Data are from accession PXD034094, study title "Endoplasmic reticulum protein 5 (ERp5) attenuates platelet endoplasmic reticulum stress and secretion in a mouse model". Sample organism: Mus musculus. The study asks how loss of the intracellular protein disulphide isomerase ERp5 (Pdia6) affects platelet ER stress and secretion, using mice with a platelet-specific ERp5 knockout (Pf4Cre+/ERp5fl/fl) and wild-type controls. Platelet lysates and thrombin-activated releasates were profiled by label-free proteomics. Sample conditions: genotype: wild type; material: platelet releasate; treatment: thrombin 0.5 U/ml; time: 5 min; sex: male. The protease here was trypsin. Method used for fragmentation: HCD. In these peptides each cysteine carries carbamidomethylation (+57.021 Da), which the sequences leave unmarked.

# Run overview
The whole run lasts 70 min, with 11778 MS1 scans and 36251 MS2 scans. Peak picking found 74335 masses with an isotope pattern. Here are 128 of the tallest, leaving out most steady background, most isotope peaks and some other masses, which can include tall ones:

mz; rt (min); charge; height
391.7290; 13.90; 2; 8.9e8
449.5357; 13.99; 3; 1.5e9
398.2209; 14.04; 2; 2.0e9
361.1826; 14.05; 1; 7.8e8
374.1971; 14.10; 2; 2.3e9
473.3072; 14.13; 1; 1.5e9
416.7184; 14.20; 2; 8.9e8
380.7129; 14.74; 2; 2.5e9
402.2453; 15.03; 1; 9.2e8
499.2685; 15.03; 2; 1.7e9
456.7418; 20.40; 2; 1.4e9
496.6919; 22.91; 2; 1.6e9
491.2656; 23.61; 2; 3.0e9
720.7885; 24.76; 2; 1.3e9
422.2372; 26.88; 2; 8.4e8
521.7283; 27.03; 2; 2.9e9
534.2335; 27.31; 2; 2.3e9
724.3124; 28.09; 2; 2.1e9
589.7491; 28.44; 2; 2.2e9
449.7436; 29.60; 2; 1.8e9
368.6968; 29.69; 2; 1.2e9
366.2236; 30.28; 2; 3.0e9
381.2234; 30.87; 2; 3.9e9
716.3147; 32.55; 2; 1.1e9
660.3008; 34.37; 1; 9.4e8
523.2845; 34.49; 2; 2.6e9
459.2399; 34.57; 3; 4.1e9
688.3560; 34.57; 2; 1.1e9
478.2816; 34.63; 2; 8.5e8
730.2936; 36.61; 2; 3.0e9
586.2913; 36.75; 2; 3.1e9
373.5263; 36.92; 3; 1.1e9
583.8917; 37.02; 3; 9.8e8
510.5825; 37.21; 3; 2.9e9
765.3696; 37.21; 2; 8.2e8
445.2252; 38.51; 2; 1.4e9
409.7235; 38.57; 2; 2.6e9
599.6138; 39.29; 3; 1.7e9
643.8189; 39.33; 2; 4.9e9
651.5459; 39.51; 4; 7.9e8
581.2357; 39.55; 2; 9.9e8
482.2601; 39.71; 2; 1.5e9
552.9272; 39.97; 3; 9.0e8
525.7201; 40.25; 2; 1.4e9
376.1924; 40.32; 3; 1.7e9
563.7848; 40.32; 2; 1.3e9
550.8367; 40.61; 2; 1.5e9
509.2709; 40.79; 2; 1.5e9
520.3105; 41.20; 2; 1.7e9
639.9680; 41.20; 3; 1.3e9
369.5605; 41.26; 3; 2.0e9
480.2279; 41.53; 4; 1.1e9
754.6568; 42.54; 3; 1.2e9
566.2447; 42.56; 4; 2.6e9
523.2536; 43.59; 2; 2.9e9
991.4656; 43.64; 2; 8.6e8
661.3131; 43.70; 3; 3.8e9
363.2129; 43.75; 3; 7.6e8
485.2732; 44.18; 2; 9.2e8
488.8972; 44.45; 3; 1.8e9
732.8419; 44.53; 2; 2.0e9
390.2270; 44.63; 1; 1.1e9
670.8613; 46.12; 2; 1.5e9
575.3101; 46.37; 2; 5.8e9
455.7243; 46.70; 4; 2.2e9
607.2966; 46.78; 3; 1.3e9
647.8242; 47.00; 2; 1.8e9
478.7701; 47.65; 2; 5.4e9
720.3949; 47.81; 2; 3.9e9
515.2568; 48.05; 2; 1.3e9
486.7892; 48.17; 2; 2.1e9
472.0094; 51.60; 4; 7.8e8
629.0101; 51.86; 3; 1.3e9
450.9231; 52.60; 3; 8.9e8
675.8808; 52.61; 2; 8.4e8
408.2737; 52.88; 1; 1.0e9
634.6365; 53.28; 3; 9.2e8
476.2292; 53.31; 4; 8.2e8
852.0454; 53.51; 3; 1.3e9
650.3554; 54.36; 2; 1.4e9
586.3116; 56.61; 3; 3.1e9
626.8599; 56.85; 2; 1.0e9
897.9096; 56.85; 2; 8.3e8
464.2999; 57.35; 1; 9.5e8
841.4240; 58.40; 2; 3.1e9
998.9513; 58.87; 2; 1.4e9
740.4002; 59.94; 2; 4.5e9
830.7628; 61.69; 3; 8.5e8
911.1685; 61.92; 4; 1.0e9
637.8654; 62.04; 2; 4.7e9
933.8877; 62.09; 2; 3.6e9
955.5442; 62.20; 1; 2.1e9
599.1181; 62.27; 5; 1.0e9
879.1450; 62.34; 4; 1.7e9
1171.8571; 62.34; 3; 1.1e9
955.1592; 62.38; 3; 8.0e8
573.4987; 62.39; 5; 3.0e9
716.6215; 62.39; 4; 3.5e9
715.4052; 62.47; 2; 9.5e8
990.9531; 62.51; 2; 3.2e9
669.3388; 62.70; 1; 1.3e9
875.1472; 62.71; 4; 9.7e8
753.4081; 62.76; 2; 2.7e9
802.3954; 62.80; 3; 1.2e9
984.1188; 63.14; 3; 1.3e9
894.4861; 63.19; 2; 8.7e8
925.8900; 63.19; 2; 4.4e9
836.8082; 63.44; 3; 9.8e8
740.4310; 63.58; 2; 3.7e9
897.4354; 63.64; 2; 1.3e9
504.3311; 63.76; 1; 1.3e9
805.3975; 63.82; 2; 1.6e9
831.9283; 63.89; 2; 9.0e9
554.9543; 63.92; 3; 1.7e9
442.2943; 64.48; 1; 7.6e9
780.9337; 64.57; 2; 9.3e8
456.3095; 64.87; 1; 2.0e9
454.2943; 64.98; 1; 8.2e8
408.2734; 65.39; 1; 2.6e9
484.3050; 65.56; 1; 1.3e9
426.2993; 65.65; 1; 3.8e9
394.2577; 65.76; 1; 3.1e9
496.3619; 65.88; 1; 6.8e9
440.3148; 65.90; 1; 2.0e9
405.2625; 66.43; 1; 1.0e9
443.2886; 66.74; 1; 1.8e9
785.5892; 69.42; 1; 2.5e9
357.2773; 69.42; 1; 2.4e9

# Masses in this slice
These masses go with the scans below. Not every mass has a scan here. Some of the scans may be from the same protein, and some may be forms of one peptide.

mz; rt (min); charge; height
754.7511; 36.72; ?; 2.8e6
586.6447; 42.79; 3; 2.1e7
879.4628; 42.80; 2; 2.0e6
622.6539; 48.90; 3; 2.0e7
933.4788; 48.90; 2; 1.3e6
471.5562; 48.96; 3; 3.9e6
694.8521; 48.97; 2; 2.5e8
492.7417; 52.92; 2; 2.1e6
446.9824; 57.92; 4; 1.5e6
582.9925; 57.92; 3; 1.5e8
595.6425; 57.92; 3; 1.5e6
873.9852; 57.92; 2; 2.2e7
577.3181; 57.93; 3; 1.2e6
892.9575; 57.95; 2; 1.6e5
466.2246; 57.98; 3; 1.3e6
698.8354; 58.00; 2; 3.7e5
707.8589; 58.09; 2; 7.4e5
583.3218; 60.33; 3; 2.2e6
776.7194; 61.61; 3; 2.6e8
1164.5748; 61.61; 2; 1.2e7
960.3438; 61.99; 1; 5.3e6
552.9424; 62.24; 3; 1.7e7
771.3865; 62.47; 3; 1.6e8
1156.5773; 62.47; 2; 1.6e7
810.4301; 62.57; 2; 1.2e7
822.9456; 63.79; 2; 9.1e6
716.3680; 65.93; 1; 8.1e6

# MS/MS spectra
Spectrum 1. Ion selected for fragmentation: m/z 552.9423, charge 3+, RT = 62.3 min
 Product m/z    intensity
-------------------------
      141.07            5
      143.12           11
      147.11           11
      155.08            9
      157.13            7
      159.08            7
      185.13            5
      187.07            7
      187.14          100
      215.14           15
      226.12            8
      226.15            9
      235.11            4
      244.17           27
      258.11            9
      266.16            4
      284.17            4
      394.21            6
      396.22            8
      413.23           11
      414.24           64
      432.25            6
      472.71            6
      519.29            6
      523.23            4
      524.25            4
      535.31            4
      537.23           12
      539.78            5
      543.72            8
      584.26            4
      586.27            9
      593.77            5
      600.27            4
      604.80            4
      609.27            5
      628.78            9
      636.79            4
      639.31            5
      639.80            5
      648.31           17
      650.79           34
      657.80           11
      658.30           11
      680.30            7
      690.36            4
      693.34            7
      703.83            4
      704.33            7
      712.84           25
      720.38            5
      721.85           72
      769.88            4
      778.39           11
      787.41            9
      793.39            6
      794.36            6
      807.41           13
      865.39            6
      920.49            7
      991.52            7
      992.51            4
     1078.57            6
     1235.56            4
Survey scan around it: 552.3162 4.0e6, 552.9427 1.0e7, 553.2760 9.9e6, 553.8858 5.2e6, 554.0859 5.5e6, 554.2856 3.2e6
Peak identities: y1 at 147.11 | y2 at 244.17 | y10(2+) at 604.80 | y11(2+) at 648.31 | y12(2+) at 721.85 | y13(2+) at 778.39 | b2 at 215.14 | y2-18 at 226.15 | y11-18(2+) at 639.31 | y11-17(2+) at 639.80 | y12-18(2+) at 712.84 | a2 at 187.14 | internal FS at 235.11
Interpretation: TLFSSQIEELNLPK and a calcium ion in place of two protons (+37.947 Da), position not fixed by the fragments
Posterior probability: 40%
Other candidates: something else (confidence 60%)

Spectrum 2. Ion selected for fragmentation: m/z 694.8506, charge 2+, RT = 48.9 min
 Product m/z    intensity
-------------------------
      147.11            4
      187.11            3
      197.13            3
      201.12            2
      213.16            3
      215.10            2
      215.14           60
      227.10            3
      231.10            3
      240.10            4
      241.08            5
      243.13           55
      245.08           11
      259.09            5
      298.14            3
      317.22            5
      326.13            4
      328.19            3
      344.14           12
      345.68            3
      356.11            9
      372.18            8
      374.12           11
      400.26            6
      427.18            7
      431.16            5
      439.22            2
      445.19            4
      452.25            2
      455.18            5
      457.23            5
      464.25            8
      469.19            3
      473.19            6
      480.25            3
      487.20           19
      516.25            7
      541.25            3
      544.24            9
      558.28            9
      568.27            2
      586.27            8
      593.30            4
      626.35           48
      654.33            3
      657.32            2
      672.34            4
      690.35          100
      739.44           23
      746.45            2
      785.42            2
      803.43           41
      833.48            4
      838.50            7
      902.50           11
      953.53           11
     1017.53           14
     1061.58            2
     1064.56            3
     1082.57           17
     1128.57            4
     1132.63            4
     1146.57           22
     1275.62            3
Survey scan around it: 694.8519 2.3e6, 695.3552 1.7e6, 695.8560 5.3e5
Peak identities: y1 at 147.11 | y3 at 317.22 | y4 at 464.25 | y5 at 593.30 | y6 at 690.35 | y6(2+) at 345.68 | y7 at 803.43 | y8 at 902.50 | y9 at 1017.53 | y10 at 1146.57 | y11 at 1275.62 | b2 at 243.13 | b3 at 372.18 | b4 at 487.20 | b5 at 586.27 | y4-64 at 400.26 | y6-64 at 626.35 | y6-18 at 672.34 | y7-64 at 739.44 | y7-18 at 785.42 | y8-64 at 838.50 | y9-64 at 953.53 | y10-64 at 1082.57 | y10-18 at 1128.57 | b4-18 at 469.19 | b5-18 at 568.27 | a2 at 215.14 | a5 at 558.28 | internal DV-28 at 187.11 | internal VL at 213.16 | internal DV at 215.10 | internal PE at 227.10 | internal EE-28 at 231.10 | internal EE-18 at 241.08 | internal ED at 245.08 | internal EE at 259.09 | internal EDV-18 at 326.13 | internal DVL at 328.19 | internal EDV at 344.14 | internal PEM(+15.99)G at 431.16 | internal EDVL at 457.23 | internal EEDV at 473.19 | internal PEM(+15.99)GI at 544.24
Interpretation: LEEDVLPEM(+15.99)GIK
Posterior probability: 99%

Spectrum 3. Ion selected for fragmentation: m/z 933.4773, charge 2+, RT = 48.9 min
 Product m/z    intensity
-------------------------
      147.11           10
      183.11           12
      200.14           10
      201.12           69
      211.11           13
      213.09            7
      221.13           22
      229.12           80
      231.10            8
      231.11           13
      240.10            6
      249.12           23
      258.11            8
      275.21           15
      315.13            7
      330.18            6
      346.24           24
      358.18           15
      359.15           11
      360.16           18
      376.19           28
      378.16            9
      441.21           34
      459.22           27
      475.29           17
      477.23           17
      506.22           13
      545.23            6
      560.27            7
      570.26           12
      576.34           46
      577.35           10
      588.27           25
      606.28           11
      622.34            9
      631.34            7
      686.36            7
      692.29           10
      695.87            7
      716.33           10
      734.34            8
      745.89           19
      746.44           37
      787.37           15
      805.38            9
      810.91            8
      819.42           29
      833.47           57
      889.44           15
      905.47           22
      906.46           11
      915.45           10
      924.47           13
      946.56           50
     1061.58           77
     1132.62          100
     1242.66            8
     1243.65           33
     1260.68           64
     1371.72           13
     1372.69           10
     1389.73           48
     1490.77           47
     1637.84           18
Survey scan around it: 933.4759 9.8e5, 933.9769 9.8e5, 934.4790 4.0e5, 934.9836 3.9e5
Peak identities: y1 at 147.11 | y2 at 275.21 | y3 at 346.24 | y4 at 475.29 | y5 at 576.34 | y7 at 746.44 | y8 at 833.47 | y9 at 946.56 | y10 at 1061.58 | y11 at 1132.62 | y12 at 1260.68 | y13 at 1389.73 | y14 at 1490.77 | y14(2+) at 745.89 | y15 at 1637.84 | y15(2+) at 819.42 | b2 at 229.12 | b3 at 376.19 | b4 at 477.23 | b5 at 606.28 | b6 at 734.34 | b7 at 805.38 | y12-18 at 1242.66 | y12-17 at 1243.65 | y12-17(2+) at 622.34 | y13-18 at 1371.72 | y13-17 at 1372.69 | y13-18(2+) at 686.36 | y15-17(2+) at 810.91 | b2-18 at 211.11 | b3-18 at 358.18 | b4-18 at 459.22 | b5-18 at 588.27 | b6-18 at 716.33 | b7-18 at 787.37 | a2 at 201.12 | parent-18(2+) at 924.47 | internal AK at 200.14 | internal TE-18 at 213.09 | internal FT-28 at 221.13 | internal TE at 231.10 | internal FT-18 at 231.11 | internal EQ-18 at 240.10 | internal FT at 249.12 | internal EQ at 258.11 | internal QAD at 315.13 | internal FTE-18 at 360.16 | internal FTE at 378.16 | internal FTEQ at 506.22
Interpretation: EVFTEQADLSGITEAKK
Posterior probability: 99%

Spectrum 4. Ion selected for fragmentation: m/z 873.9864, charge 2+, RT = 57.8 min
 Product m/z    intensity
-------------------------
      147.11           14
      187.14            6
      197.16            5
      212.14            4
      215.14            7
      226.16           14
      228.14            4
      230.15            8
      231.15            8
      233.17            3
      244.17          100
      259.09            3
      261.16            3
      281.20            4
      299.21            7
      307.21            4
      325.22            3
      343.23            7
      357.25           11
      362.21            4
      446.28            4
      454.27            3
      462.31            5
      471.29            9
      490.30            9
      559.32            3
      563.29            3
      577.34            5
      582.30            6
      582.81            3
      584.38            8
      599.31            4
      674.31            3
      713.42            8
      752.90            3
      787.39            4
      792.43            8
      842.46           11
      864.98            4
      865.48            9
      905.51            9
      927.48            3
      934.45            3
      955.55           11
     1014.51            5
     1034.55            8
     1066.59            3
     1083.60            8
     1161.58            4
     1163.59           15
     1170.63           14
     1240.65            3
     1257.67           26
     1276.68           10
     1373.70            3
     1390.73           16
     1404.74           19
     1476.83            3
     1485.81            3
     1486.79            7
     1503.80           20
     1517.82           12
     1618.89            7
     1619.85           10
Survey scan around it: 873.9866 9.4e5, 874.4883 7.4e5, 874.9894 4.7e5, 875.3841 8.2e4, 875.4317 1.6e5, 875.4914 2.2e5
Peak identities: y1 at 147.11 | y2 at 244.17 | y3 at 357.25 | y4 at 471.29 | y5 at 584.38 | y6 at 713.42 | y7 at 842.46 | y8 at 955.55 | y9 at 1083.60 | y10 at 1170.63 | y11 at 1257.67 | y12 at 1404.74 | y13 at 1517.82 | y14 at 1618.89 | b2 at 230.15 | b3 at 343.23 | b4 at 490.30 | b5 at 577.34 | b7 at 792.43 | b8 at 905.51 | b9 at 1034.55 | b10 at 1163.59 | b10(2+) at 582.30 | b11 at 1276.68 | b12 at 1390.73 | b13 at 1503.80 | y2-18 at 226.16 | y4-17 at 454.27 | y9-17 at 1066.59 | y11-17 at 1240.65 | b2-18 at 212.14 | b3-18 at 325.22 | b5-18 at 559.32 | b12-17 at 1373.70 | b13-18 at 1485.81 | b13-17 at 1486.79 | a4 at 462.31 | parent-18(2+) at 864.98 | parent-17(2+) at 865.48 | internal TL-28 at 187.14 | internal TL at 215.14 | internal LN at 228.14 | internal LF-28 at 233.17 | internal EE at 259.09 | internal LF at 261.16 | internal TLF at 362.21
Interpretation: KTLFSSQIEELNLPK
Posterior probability: 99%

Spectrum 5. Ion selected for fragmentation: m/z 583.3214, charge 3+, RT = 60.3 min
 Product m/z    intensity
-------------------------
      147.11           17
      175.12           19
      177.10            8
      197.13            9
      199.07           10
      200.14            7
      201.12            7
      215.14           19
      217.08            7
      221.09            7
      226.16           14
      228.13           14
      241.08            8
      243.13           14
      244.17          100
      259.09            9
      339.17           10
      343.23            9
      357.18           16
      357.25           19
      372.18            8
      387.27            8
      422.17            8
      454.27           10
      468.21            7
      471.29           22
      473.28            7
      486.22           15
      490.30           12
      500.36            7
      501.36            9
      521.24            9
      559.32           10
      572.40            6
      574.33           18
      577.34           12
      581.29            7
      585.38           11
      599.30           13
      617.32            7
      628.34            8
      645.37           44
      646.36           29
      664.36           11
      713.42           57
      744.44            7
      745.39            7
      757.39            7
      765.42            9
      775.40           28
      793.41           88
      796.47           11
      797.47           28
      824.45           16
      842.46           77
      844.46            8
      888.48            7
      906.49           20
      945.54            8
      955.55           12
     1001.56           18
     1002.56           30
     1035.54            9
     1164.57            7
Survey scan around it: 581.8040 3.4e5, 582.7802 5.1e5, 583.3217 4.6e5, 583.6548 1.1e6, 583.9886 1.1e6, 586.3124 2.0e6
Compared with scan 4, the neutral mass is about 0.98 Da heavier. The peaks in common include that scan's b5, y1, y2, y3, y4, y6, y7 and y8. Shifted by that mass: that scan's b7 to 793.41, b8 to 906.49, b9 to 1035.54.
Peak identities: y1 at 147.11 | y2 at 244.17 | y3 at 357.25 | y4 at 471.29 | y6 at 713.42 | y7 at 842.46 | y8 at 955.55 | b3 at 343.23 | b4 at 490.30 | b5 at 577.34 | b6 at 664.36 | b7 at 793.41 | b8 at 906.49 | b9 at 1035.54 | y2-18 at 226.16 | y4-17 at 454.27 | y7-18 at 824.45 | b4-17 at 473.28 | b5-18 at 559.32 | b6-18 at 646.36 | b7-18 at 775.40 | b8-18 at 888.48 | a7 at 765.42 | internal TL-18 at 197.13 | internal SQ(+0.98)-18 at 199.07 | internal LN-28 at 200.14 | internal TL at 215.14 | internal SQ(+0.98) at 217.08 | internal LN at 228.13 | internal EE-18 at 241.08 | internal Q(+0.98)I at 243.13 | internal EE at 259.09 | internal ELN-18 at 339.17 | internal ELN at 357.18 | internal Q(+0.98)IE at 372.18 | internal EELN at 486.22
Interpretation: KTLFSSQ(+0.98)IEELNLPK
Posterior probability: 99%

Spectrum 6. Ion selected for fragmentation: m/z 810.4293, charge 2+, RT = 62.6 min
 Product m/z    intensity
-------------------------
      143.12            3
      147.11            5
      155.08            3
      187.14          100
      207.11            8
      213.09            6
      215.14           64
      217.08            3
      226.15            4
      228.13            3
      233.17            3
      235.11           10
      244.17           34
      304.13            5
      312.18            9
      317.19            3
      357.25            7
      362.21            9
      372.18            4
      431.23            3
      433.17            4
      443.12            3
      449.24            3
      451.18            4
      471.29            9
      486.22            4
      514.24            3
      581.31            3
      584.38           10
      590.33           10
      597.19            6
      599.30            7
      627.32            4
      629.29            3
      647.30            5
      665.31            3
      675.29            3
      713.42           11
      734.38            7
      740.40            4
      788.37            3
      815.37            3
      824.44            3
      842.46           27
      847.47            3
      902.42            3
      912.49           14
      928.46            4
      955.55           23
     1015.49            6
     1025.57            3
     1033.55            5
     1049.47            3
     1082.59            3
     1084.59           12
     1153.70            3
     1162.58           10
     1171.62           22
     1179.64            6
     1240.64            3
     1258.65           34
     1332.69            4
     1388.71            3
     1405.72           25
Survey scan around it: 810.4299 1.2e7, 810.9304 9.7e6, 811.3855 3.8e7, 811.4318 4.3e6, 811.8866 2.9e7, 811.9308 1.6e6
Relative to scan 5, the neutral mass is about 128.10 Da lighter. The peaks in common include scan 5's y1, y2, y3, y4, y6, y7 and y8. Shifted by that mass: scan 5's b3 to 215.14 (b2 here), b4 to 362.21 (b3 here), b5 to 449.24 (b4 here), b7 to 665.31 (b6 here).
Peak identities: y1 at 147.11 | y2 at 244.17 | y3 at 357.25 | y4 at 471.29 | y5 at 584.38 | y6 at 713.42 | y7 at 842.46 | y8 at 955.55 | y9 at 1084.59 | y10 at 1171.62 | y11 at 1258.65 | y12 at 1405.72 | b2 at 215.14 | b3 at 362.21 | b4 at 449.24 | b6 at 665.31 | y2-18 at 226.15 | y11-18 at 1240.64 | y12-17 at 1388.71 | b4-18 at 431.23 | b6-18 at 647.30 | a2 at 187.14 | internal FS-28 at 207.11 | internal SQ(+0.98) at 217.08 | internal LN at 228.13 | internal FS at 235.11 | internal Q(+0.98)IE at 372.18 | internal FSSQ(+0.98) at 451.18 | internal EELN at 486.22
Interpretation: TLFSSQ(+0.98)IEELNLPK
Posterior probability: 99%

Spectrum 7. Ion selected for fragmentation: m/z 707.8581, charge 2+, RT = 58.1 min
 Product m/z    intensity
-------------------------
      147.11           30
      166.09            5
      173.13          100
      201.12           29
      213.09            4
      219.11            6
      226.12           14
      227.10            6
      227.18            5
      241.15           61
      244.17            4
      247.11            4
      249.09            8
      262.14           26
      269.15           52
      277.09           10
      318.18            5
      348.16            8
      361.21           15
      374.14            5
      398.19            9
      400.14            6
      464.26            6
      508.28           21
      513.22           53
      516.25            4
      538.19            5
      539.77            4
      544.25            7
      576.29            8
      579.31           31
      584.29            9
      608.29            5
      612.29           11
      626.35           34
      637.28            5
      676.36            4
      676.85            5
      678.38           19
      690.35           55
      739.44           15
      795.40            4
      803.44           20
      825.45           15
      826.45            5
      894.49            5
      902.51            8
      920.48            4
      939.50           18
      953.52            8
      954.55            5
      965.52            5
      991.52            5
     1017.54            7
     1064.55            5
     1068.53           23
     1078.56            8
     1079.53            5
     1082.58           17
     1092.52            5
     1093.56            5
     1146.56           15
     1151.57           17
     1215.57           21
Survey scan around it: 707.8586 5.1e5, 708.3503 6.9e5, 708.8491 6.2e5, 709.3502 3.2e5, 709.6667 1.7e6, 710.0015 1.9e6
Compared with scan 2, this peptide measures about 26.02 Da heavier. Recurring here: scan 2's y1, y4, y6, y7, y8, y9 and y10. Moved by the same mass: scan 2's b2 to 269.15, b3 to 398.19, b4 to 513.22, b5 to 612.29.
Peak identities: y1 at 147.11 | y4 at 464.26 | y6 at 690.35 | y7 at 803.44 | y8 at 902.51 | y9 at 1017.54 | y10 at 1146.56 | b2 at 269.15 | b3 at 398.19 | b4 at 513.22 | b5 at 612.29 | y6-64 at 626.35 | y7-64 at 739.44 | y10-64 at 1082.58 | a2 at 241.15 | a5 at 584.29 | internal PEM(+15.99) at 374.14
Interpretation: (+26.02)-LEEDVLPEM(+15.99)GIK
Posterior probability: 85%
Other candidates: something else (confidence 15%)

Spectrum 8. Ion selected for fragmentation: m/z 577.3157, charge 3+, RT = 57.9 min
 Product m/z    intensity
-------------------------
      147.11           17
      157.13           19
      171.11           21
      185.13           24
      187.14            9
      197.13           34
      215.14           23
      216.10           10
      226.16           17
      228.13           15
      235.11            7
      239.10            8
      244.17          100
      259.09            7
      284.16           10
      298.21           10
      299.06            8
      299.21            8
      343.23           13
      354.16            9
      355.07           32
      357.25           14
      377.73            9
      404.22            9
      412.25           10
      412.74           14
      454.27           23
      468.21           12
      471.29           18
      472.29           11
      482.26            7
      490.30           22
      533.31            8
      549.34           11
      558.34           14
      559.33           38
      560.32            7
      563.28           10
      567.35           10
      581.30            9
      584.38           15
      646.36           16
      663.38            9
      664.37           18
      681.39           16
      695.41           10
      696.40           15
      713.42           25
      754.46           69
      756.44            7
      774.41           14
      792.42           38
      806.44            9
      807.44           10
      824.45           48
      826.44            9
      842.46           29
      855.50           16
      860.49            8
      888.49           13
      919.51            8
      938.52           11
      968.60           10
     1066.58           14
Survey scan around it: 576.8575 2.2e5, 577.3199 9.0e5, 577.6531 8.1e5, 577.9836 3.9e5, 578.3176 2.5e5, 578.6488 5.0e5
Peak identities: no assignments
Interpretation: no peptide assigned

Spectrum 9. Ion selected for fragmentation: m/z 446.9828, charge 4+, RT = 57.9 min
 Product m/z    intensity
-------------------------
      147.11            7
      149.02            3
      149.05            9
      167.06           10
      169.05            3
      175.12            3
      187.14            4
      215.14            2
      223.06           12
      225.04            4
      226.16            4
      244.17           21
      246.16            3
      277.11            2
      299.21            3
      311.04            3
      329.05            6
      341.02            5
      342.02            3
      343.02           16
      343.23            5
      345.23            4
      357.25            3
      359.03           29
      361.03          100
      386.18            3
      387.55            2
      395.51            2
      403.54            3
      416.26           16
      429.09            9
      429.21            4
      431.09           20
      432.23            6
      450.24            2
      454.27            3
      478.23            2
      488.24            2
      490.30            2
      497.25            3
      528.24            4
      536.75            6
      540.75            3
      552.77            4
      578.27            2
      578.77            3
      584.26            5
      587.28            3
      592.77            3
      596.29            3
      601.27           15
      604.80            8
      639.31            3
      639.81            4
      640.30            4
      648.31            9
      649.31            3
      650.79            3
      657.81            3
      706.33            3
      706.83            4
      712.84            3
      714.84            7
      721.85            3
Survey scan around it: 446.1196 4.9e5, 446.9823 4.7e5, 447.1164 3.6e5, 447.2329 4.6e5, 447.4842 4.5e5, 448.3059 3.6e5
Against scan 4, this peptide measures about 37.94 Da heavier. Shared peaks include scan 4's b3, b4, y1, y2 and y3. Moved by the same mass, divided by the ion's charge: scan 4's b10(2+) to 601.27.
Peak identities: y1 at 147.11 | y2 at 244.17 | y3 at 357.25 | y8(2+) at 497.25 | y10(2+) at 604.80 | y11(2+) at 648.31 | y12(2+) at 721.85 | b3 at 343.23 | b4 at 490.30 | b9(2+) at 536.75 | b10(2+) at 601.27 | b11(2+) at 657.81 | b12(2+) at 714.84 | y2-18 at 226.16 | y4-17 at 454.27 | y8-18(2+) at 488.24 | y9-17(2+) at 552.77 | y10-17(2+) at 596.29 | y11-18(2+) at 639.31 | y11-17(2+) at 639.81 | y12-18(2+) at 712.84 | b9-17(2+) at 528.24 | b10-17(2+) at 592.77 | b11-17(2+) at 649.31 | b12-17(2+) at 706.33
Interpretation: KTLFSSQIEELNLPK plus a calcium ion in place of two protons (+37.947 Da), site not determined
Posterior probability: 90%

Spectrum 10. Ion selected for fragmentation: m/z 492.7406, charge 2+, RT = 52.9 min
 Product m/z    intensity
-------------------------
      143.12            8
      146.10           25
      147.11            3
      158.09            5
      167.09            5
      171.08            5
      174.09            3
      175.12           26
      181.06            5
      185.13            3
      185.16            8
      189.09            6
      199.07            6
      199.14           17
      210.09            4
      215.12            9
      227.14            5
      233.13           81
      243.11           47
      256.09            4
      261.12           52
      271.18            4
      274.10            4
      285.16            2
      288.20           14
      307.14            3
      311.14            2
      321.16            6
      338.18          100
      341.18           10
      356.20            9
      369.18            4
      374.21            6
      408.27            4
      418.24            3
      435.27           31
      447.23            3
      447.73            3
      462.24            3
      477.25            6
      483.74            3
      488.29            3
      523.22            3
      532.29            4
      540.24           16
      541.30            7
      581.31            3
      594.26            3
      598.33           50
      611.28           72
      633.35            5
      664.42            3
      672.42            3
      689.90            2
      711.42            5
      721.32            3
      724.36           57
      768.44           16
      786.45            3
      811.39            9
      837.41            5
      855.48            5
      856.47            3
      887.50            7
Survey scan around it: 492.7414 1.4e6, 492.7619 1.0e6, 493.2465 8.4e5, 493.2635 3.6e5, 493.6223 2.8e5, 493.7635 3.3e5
Peak identities: y1 at 175.12 | y2 at 338.18 | y4 at 540.24 | y5 at 611.28 | y6 at 724.36 | y7 at 811.39 | b1 at 174.09 | b2 at 261.12 | b3 at 374.21 | y1-17 at 158.09 | y2-17 at 321.16 | y4-17 at 523.22 | b2-18 at 243.11 | b3-18 at 356.20 | a1 at 146.10 | a2 at 233.13 | parent-18(2+) at 483.74 | internal IA at 185.13 | internal ASD-18 at 256.09 | internal ASD at 274.10
Interpretation: (+26.02)-FSIASDYR
Posterior probability: 90%

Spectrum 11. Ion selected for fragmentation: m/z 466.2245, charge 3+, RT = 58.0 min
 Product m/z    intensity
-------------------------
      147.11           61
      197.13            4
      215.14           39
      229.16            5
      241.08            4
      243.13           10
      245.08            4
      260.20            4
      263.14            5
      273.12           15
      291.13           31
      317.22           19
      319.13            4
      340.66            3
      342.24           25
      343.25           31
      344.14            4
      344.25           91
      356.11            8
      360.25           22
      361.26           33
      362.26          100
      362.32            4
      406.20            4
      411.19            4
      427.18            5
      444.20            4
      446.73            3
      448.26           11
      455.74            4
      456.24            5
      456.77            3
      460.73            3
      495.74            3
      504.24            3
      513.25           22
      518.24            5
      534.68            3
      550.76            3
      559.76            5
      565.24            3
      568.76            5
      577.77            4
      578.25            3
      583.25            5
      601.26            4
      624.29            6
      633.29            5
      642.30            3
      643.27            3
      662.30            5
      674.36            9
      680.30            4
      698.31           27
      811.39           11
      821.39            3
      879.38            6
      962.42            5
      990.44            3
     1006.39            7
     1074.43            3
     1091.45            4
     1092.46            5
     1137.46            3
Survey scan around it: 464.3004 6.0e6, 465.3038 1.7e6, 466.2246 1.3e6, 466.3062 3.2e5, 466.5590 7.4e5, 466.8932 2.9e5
Against scan 2, this peptide measures about 7.97 Da heavier. The peaks in common include scan 2's b2, y1 and y3. Moved by the same mass: scan 2's y5 to 601.26, y6 to 698.31, y7 to 811.39.
Peak identities: y1 at 147.11 | y2 at 260.20 | y3 at 317.22 | y4 at 448.26 | y5 at 601.26 | y6 at 698.31 | y7 at 811.39 | y7(2+) at 406.20 | y8(2+) at 455.74 | y9(2+) at 513.25 | y10(2+) at 577.77 | y11(2+) at 642.30 | b2 at 243.13 | b10 at 1137.46 | y5-18 at 583.25 | y6-18 at 680.30 | y6-18(2+) at 340.66 | y8-18(2+) at 446.73 | y9-18(2+) at 504.24 | y10-18(2+) at 568.76 | y11-18(2+) at 633.29 | a2 at 215.14 | internal EDV at 344.14 | y8(2+) M+1 at 456.24
Interpretation: LEEDVLPEMGIK, carrying an aluminium ion in place of three protons (+23.958 Da) at an undetermined site
Posterior probability: 90%

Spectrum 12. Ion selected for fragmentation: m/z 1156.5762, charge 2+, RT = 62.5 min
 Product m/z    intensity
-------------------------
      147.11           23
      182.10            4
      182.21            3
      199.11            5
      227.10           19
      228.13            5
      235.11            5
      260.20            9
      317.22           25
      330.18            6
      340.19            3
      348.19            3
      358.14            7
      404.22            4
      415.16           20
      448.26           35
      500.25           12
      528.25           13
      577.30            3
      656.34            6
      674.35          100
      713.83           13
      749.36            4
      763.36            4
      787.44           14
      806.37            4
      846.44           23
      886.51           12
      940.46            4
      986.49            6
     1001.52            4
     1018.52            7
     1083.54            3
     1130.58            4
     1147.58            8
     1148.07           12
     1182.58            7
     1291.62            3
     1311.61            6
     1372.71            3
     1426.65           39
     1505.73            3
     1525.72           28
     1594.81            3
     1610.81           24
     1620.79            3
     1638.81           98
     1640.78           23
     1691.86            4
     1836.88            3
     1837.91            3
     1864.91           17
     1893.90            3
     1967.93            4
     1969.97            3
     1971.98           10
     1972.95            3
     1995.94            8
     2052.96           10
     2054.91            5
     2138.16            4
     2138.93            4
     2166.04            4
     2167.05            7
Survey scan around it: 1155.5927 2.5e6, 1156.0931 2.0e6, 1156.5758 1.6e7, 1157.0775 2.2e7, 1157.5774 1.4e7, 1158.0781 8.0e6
Compared with scan 11, this peptide measures about 915.49 Da heavier. Recurring here: that scan's y1, y2, y3 and y4. Moved by the same mass: scan 11's b10 to 2052.96 (b18 here).
Peak identities: y1 at 147.11 | y2 at 260.20 | y3 at 317.22 | y4 at 448.26 | y5 at 577.30 | y6 at 674.35 | y7 at 787.44 | y8 at 886.51 | y10 at 1130.58 | y12 at 1372.71 | y14 at 1691.86 | y14(2+) at 846.44 | b2 at 235.11 | b3 at 348.19 | b10 at 1182.58 | b11 at 1311.61 | b12 at 1426.65 | b12(2+) at 713.83 | b13 at 1525.72 | b13(2+) at 763.36 | b14 at 1638.81 | b16 at 1864.91 | b17 at 1995.94 | b18 at 2052.96 | b19 at 2166.04 | y6-18 at 656.34 | b3-18 at 330.18 | b14-18 at 1620.79 | a14 at 1610.81 | a17 at 1967.93 | parent-18(2+) at 1147.58 | parent-17(2+) at 1148.07 | internal PE-28 at 199.11 | internal PE at 227.10 | internal LPE at 340.19 | internal PEM at 358.14 | internal PEMG at 415.16 | internal PEMGI at 528.25 | b19 M+1 at 2167.05
Interpretation: FSIASDYRLEEDVLPEMGIK
Posterior probability: 99%

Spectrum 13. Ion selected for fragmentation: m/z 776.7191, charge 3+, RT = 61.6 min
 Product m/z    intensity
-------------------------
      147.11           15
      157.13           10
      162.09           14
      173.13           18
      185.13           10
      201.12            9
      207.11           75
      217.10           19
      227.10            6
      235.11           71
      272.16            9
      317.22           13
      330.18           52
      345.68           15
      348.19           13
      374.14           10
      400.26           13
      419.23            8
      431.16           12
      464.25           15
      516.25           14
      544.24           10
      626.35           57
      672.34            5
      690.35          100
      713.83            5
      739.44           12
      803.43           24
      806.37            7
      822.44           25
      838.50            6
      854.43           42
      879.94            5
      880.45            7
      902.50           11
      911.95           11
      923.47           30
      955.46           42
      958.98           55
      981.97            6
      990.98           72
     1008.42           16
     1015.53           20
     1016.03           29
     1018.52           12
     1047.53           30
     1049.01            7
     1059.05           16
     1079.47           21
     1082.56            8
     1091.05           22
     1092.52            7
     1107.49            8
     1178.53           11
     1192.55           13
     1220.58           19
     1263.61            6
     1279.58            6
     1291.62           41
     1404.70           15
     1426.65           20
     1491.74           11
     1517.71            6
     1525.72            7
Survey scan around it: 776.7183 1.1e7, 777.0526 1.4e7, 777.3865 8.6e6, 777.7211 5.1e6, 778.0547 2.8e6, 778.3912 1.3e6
Against scan 12, the neutral mass is about 16.00 Da heavier. The peaks in common include scan 12's b2, b3, b12, b12(2+), b13, y1 and y3. Moved by the same mass, divided by the ion's charge: that scan's y4 to 464.25, y6 to 690.35, y7 to 803.43, y8 to 902.50, y14(2+) to 854.43.
Peak identities: y1 at 147.11 | y3 at 317.22 | y4 at 464.25 | y6 at 690.35 | y6(2+) at 345.68 | y7 at 803.43 | y8 at 902.50 | y14(2+) at 854.43 | y15(2+) at 911.95 | y16(2+) at 955.46 | y17(2+) at 990.98 | y18(2+) at 1047.53 | y19(2+) at 1091.05 | b2 at 235.11 | b3 at 348.19 | b4 at 419.23 | b12 at 1426.65 | b12(2+) at 713.83 | b13 at 1525.72 | y4-64 at 400.26 | y6-64 at 626.35 | y6-18 at 672.34 | y7-64 at 739.44 | y8-64 at 838.50 | y14-64(2+) at 822.44 | y15-64(2+) at 879.94 | y16-64(2+) at 923.47 | y17-64(2+) at 958.98 | y17-18(2+) at 981.97 | y18-64(2+) at 1015.53 | y19-64(2+) at 1059.05 | b2-18 at 217.10 | b3-18 at 330.18 | a2 at 207.11 | internal IA-28 at 157.13 | internal SI-28 at 173.13 | internal IA at 185.13 | internal SI at 201.12 | internal PE at 227.10 | internal SIA at 272.16 | internal PEM(+15.99) at 374.14 | internal PEM(+15.99)G at 431.16 | internal PEM(+15.99)GI at 544.24 | y15-64(2+) M+1 at 880.45 | y18-64(2+) M+1 at 1016.03
Interpretation: FSIASDYRLEEDVLPEM(+15.99)GIK
Posterior probability: 99%

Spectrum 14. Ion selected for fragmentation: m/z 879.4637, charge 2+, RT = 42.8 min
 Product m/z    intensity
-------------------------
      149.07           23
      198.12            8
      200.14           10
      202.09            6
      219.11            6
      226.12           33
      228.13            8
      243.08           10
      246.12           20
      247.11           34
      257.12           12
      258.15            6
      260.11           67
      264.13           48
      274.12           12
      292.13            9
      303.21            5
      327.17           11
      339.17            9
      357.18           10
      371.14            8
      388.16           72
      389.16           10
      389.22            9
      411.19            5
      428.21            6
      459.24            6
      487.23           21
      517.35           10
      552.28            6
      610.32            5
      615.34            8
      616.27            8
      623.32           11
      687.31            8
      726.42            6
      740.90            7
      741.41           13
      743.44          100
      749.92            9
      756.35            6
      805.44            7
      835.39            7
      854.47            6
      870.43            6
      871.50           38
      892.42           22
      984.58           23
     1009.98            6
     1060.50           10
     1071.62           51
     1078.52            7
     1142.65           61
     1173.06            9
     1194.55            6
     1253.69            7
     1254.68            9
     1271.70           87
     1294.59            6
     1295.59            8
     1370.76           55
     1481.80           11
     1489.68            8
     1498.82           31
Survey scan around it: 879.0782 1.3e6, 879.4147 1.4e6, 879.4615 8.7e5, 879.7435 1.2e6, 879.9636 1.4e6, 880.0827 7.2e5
Peak identities: y2 at 303.21 | y4 at 517.35 | y6 at 743.44 | y7 at 871.50 | y8 at 984.58 | y9 at 1071.62 | y10 at 1142.65 | y11 at 1271.70 | y12 at 1370.76 | y13 at 1498.82 | y13(2+) at 749.92 | b2 at 260.11 | b3 at 388.16 | b4 at 487.23 | b6 at 687.31 | y6-17 at 726.42 | y7-17 at 854.47 | y11-18 at 1253.69 | y13-17 at 1481.80 | y13-18(2+) at 740.90 | y13-17(2+) at 741.41 | b2-17 at 243.08 | b3-17 at 371.14 | internal QP-28 at 198.12 | internal QV-28 at 200.14 | internal QP at 226.12 | internal QV at 228.13 | internal QQ at 257.12 | internal QVE-18 at 339.17 | internal QVE at 357.18 | internal QVEA at 428.21
Interpretation: MQQVEASLQPETLRK
Posterior probability: 99%

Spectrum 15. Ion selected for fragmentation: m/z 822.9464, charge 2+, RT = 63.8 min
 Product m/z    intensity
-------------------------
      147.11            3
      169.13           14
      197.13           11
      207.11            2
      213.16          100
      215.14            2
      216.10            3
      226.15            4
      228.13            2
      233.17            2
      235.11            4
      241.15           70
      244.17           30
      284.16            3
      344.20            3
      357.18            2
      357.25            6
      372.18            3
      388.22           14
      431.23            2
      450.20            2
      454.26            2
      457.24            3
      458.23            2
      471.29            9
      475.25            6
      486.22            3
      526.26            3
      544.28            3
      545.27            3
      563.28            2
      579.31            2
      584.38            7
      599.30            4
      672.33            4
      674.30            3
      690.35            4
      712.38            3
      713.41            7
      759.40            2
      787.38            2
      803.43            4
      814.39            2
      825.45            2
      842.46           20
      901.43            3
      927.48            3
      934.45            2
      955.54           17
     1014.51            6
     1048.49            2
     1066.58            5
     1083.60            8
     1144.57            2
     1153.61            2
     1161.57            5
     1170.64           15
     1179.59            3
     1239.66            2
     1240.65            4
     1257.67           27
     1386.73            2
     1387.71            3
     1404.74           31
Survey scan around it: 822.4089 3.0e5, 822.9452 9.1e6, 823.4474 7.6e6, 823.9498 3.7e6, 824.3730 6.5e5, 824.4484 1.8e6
Against scan 6, this peptide measures about 25.03 Da heavier. Shared peaks include scan 6's y1, y2, y3, y4, y5, y6, y7 and y8. Shifted by that mass: that scan's b6 to 690.35.
Peak identities: y1 at 147.11 | y2 at 244.17 | y3 at 357.25 | y4 at 471.29 | y5 at 584.38 | y6 at 713.41 | y7 at 842.46 | y8 at 955.54 | y9 at 1083.60 | y10 at 1170.64 | y11 at 1257.67 | y12 at 1404.74 | b2 at 241.15 | b3 at 388.22 | b4 at 475.25 | b6 at 690.35 | b7 at 803.43 | y2-18 at 226.15 | y4-17 at 454.26 | y9-17 at 1066.58 | y10-17 at 1153.61 | y11-18 at 1239.66 | y11-17 at 1240.65 | y12-18 at 1386.73 | y12-17 at 1387.71 | b4-18 at 457.24 | b5-18 at 544.28 | b6-18 at 672.33 | a2 at 213.16 | internal FS-28 at 207.11 | internal SQ at 216.10 | internal LN at 228.13 | internal FS at 235.11 | internal ELN at 357.18 | internal IEE at 372.18 | internal FSSQ at 450.20 | internal EELN at 486.22
Interpretation: (+26.02)-TLFSSQIEELNLPK
Posterior probability: 70%
Other candidates: something else (confidence 30%)

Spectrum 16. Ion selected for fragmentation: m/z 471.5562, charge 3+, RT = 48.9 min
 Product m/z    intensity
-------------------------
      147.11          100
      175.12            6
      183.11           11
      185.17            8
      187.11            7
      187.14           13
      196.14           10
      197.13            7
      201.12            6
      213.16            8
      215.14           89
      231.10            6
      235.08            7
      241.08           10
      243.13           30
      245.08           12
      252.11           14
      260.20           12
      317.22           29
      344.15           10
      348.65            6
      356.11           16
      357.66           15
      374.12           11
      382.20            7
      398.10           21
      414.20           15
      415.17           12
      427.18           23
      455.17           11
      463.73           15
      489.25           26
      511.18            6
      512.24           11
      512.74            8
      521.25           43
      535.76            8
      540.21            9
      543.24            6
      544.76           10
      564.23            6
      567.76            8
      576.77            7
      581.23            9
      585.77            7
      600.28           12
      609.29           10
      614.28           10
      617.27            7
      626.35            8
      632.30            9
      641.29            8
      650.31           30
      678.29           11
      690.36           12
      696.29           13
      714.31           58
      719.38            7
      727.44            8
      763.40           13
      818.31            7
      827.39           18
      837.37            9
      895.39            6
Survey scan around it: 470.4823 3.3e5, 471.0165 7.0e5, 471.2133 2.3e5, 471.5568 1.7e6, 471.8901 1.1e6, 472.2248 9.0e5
Relative to scan 11, the neutral mass is about 16.00 Da heavier. Shared peaks include scan 11's b2, y1, y2 and y3. Moved by the same mass, divided by the ion's charge: that scan's y6 to 714.31, y7 to 827.39, y7(2+) to 414.20, y8(2+) to 463.73, y9(2+) to 521.25.
Peak identities: y1 at 147.11 | y2 at 260.20 | y3 at 317.22 | y6 at 714.31 | y6(2+) at 357.66 | y7 at 827.39 | y7(2+) at 414.20 | y8(2+) at 463.73 | y9(2+) at 521.25 | y10(2+) at 585.77 | b2 at 243.13 | y6-64 at 650.31 | y6-18 at 696.29 | y6-18(2+) at 348.65 | y7-64 at 763.40 | y7-64(2+) at 382.20 | y9-64(2+) at 489.25 | y9-18(2+) at 512.24 | y9-17(2+) at 512.74 | y10-18(2+) at 576.77 | a2 at 215.14 | internal VL-28 at 185.17 | internal VL at 213.16 | internal ED at 245.08 | internal EDV at 344.15 | internal EED-18 at 356.11 | internal EED at 374.12 | internal PE(+23.96)M(+15.99) at 398.10 | internal LPE(+23.96)M(+15.99) at 511.18
Interpretation: LEEDVLPEM(+15.99)GIK + an aluminium ion in place of three protons (+23.958 Da) (site open)
Posterior probability: 85%
Other candidates: something else (confidence 15%)

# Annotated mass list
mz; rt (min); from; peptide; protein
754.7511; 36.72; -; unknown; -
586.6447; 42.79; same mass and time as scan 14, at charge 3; MQQVEASLQPETLRK; Serpina3k (or a close relative)
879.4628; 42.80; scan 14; MQQVEASLQPETLRK; Serpina3k (or a close relative)
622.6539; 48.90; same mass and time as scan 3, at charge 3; EVFTEQADLSGITEAKK; Serpina3k
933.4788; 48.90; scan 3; EVFTEQADLSGITEAKK; Serpina3k
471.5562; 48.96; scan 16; LEEDVLPEM(+15.99)GIK, carrying an aluminium ion in place of three protons (+23.958 Da) at an undetermined site; Serpina3k
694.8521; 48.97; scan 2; LEEDVLPEM(+15.99)GIK; Serpina3k
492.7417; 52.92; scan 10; (+26.02)-FSIASDYR; Serpina3k
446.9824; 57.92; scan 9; KTLFSSQIEELNLPK, carrying a calcium ion in place of two protons (+37.947 Da) at an undetermined site; Serpina3k
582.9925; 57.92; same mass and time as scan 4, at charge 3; KTLFSSQIEELNLPK; Serpina3k
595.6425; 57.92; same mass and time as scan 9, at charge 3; KTLFSSQIEELNLPK with a calcium ion in place of two protons (+37.947 Da); the site is not settled; Serpina3k
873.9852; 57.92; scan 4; KTLFSSQIEELNLPK; Serpina3k
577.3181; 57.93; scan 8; unknown; -
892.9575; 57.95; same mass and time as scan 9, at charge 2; KTLFSSQIEELNLPK + a calcium ion in place of two protons (+37.947 Da) (site open); Serpina3k
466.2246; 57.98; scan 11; LEEDVLPEMGIK and an aluminium ion in place of three protons (+23.958 Da), position not fixed by the fragments; Serpina3k
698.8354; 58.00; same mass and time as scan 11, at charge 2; LEEDVLPEMGIK with an aluminium ion in place of three protons (+23.958 Da); the site is not settled; Serpina3k
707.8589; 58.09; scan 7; (+26.02)-LEEDVLPEM(+15.99)GIK; Serpina3k
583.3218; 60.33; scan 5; KTLFSSQ(+0.98)IEELNLPK; Serpina3k
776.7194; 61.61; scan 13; FSIASDYRLEEDVLPEM(+15.99)GIK; Serpina3k
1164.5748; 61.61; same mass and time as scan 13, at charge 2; FSIASDYRLEEDVLPEM(+15.99)GIK; Serpina3k
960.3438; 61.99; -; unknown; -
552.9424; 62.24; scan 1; TLFSSQIEELNLPK plus a calcium ion in place of two protons (+37.947 Da), site not determined (only a guess); Serpina3k, if the peptide is right
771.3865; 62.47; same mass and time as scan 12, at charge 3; FSIASDYRLEEDVLPEMGIK; Serpina3k
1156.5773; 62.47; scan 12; FSIASDYRLEEDVLPEMGIK; Serpina3k
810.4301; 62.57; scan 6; TLFSSQ(+0.98)IEELNLPK; Serpina3k
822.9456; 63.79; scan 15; (+26.02)-TLFSSQIEELNLPK (uncertain); Serpina3k, if the peptide is right
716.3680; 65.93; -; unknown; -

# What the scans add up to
- Scans 2, 3, 4, 5, 6, 7, 9, 10, 11, 12, 13, 14 and 16: 7 peptides of Serine (or cysteine) peptidase inhibitor, clade A, member 3K (Serpina3k, A0A0R4J0I1). These scans cover residues 283-297 and 300-351 of its 418 residues. 1 of the peptides could also come from a close relative. Scans 1 and 15 may belong here too.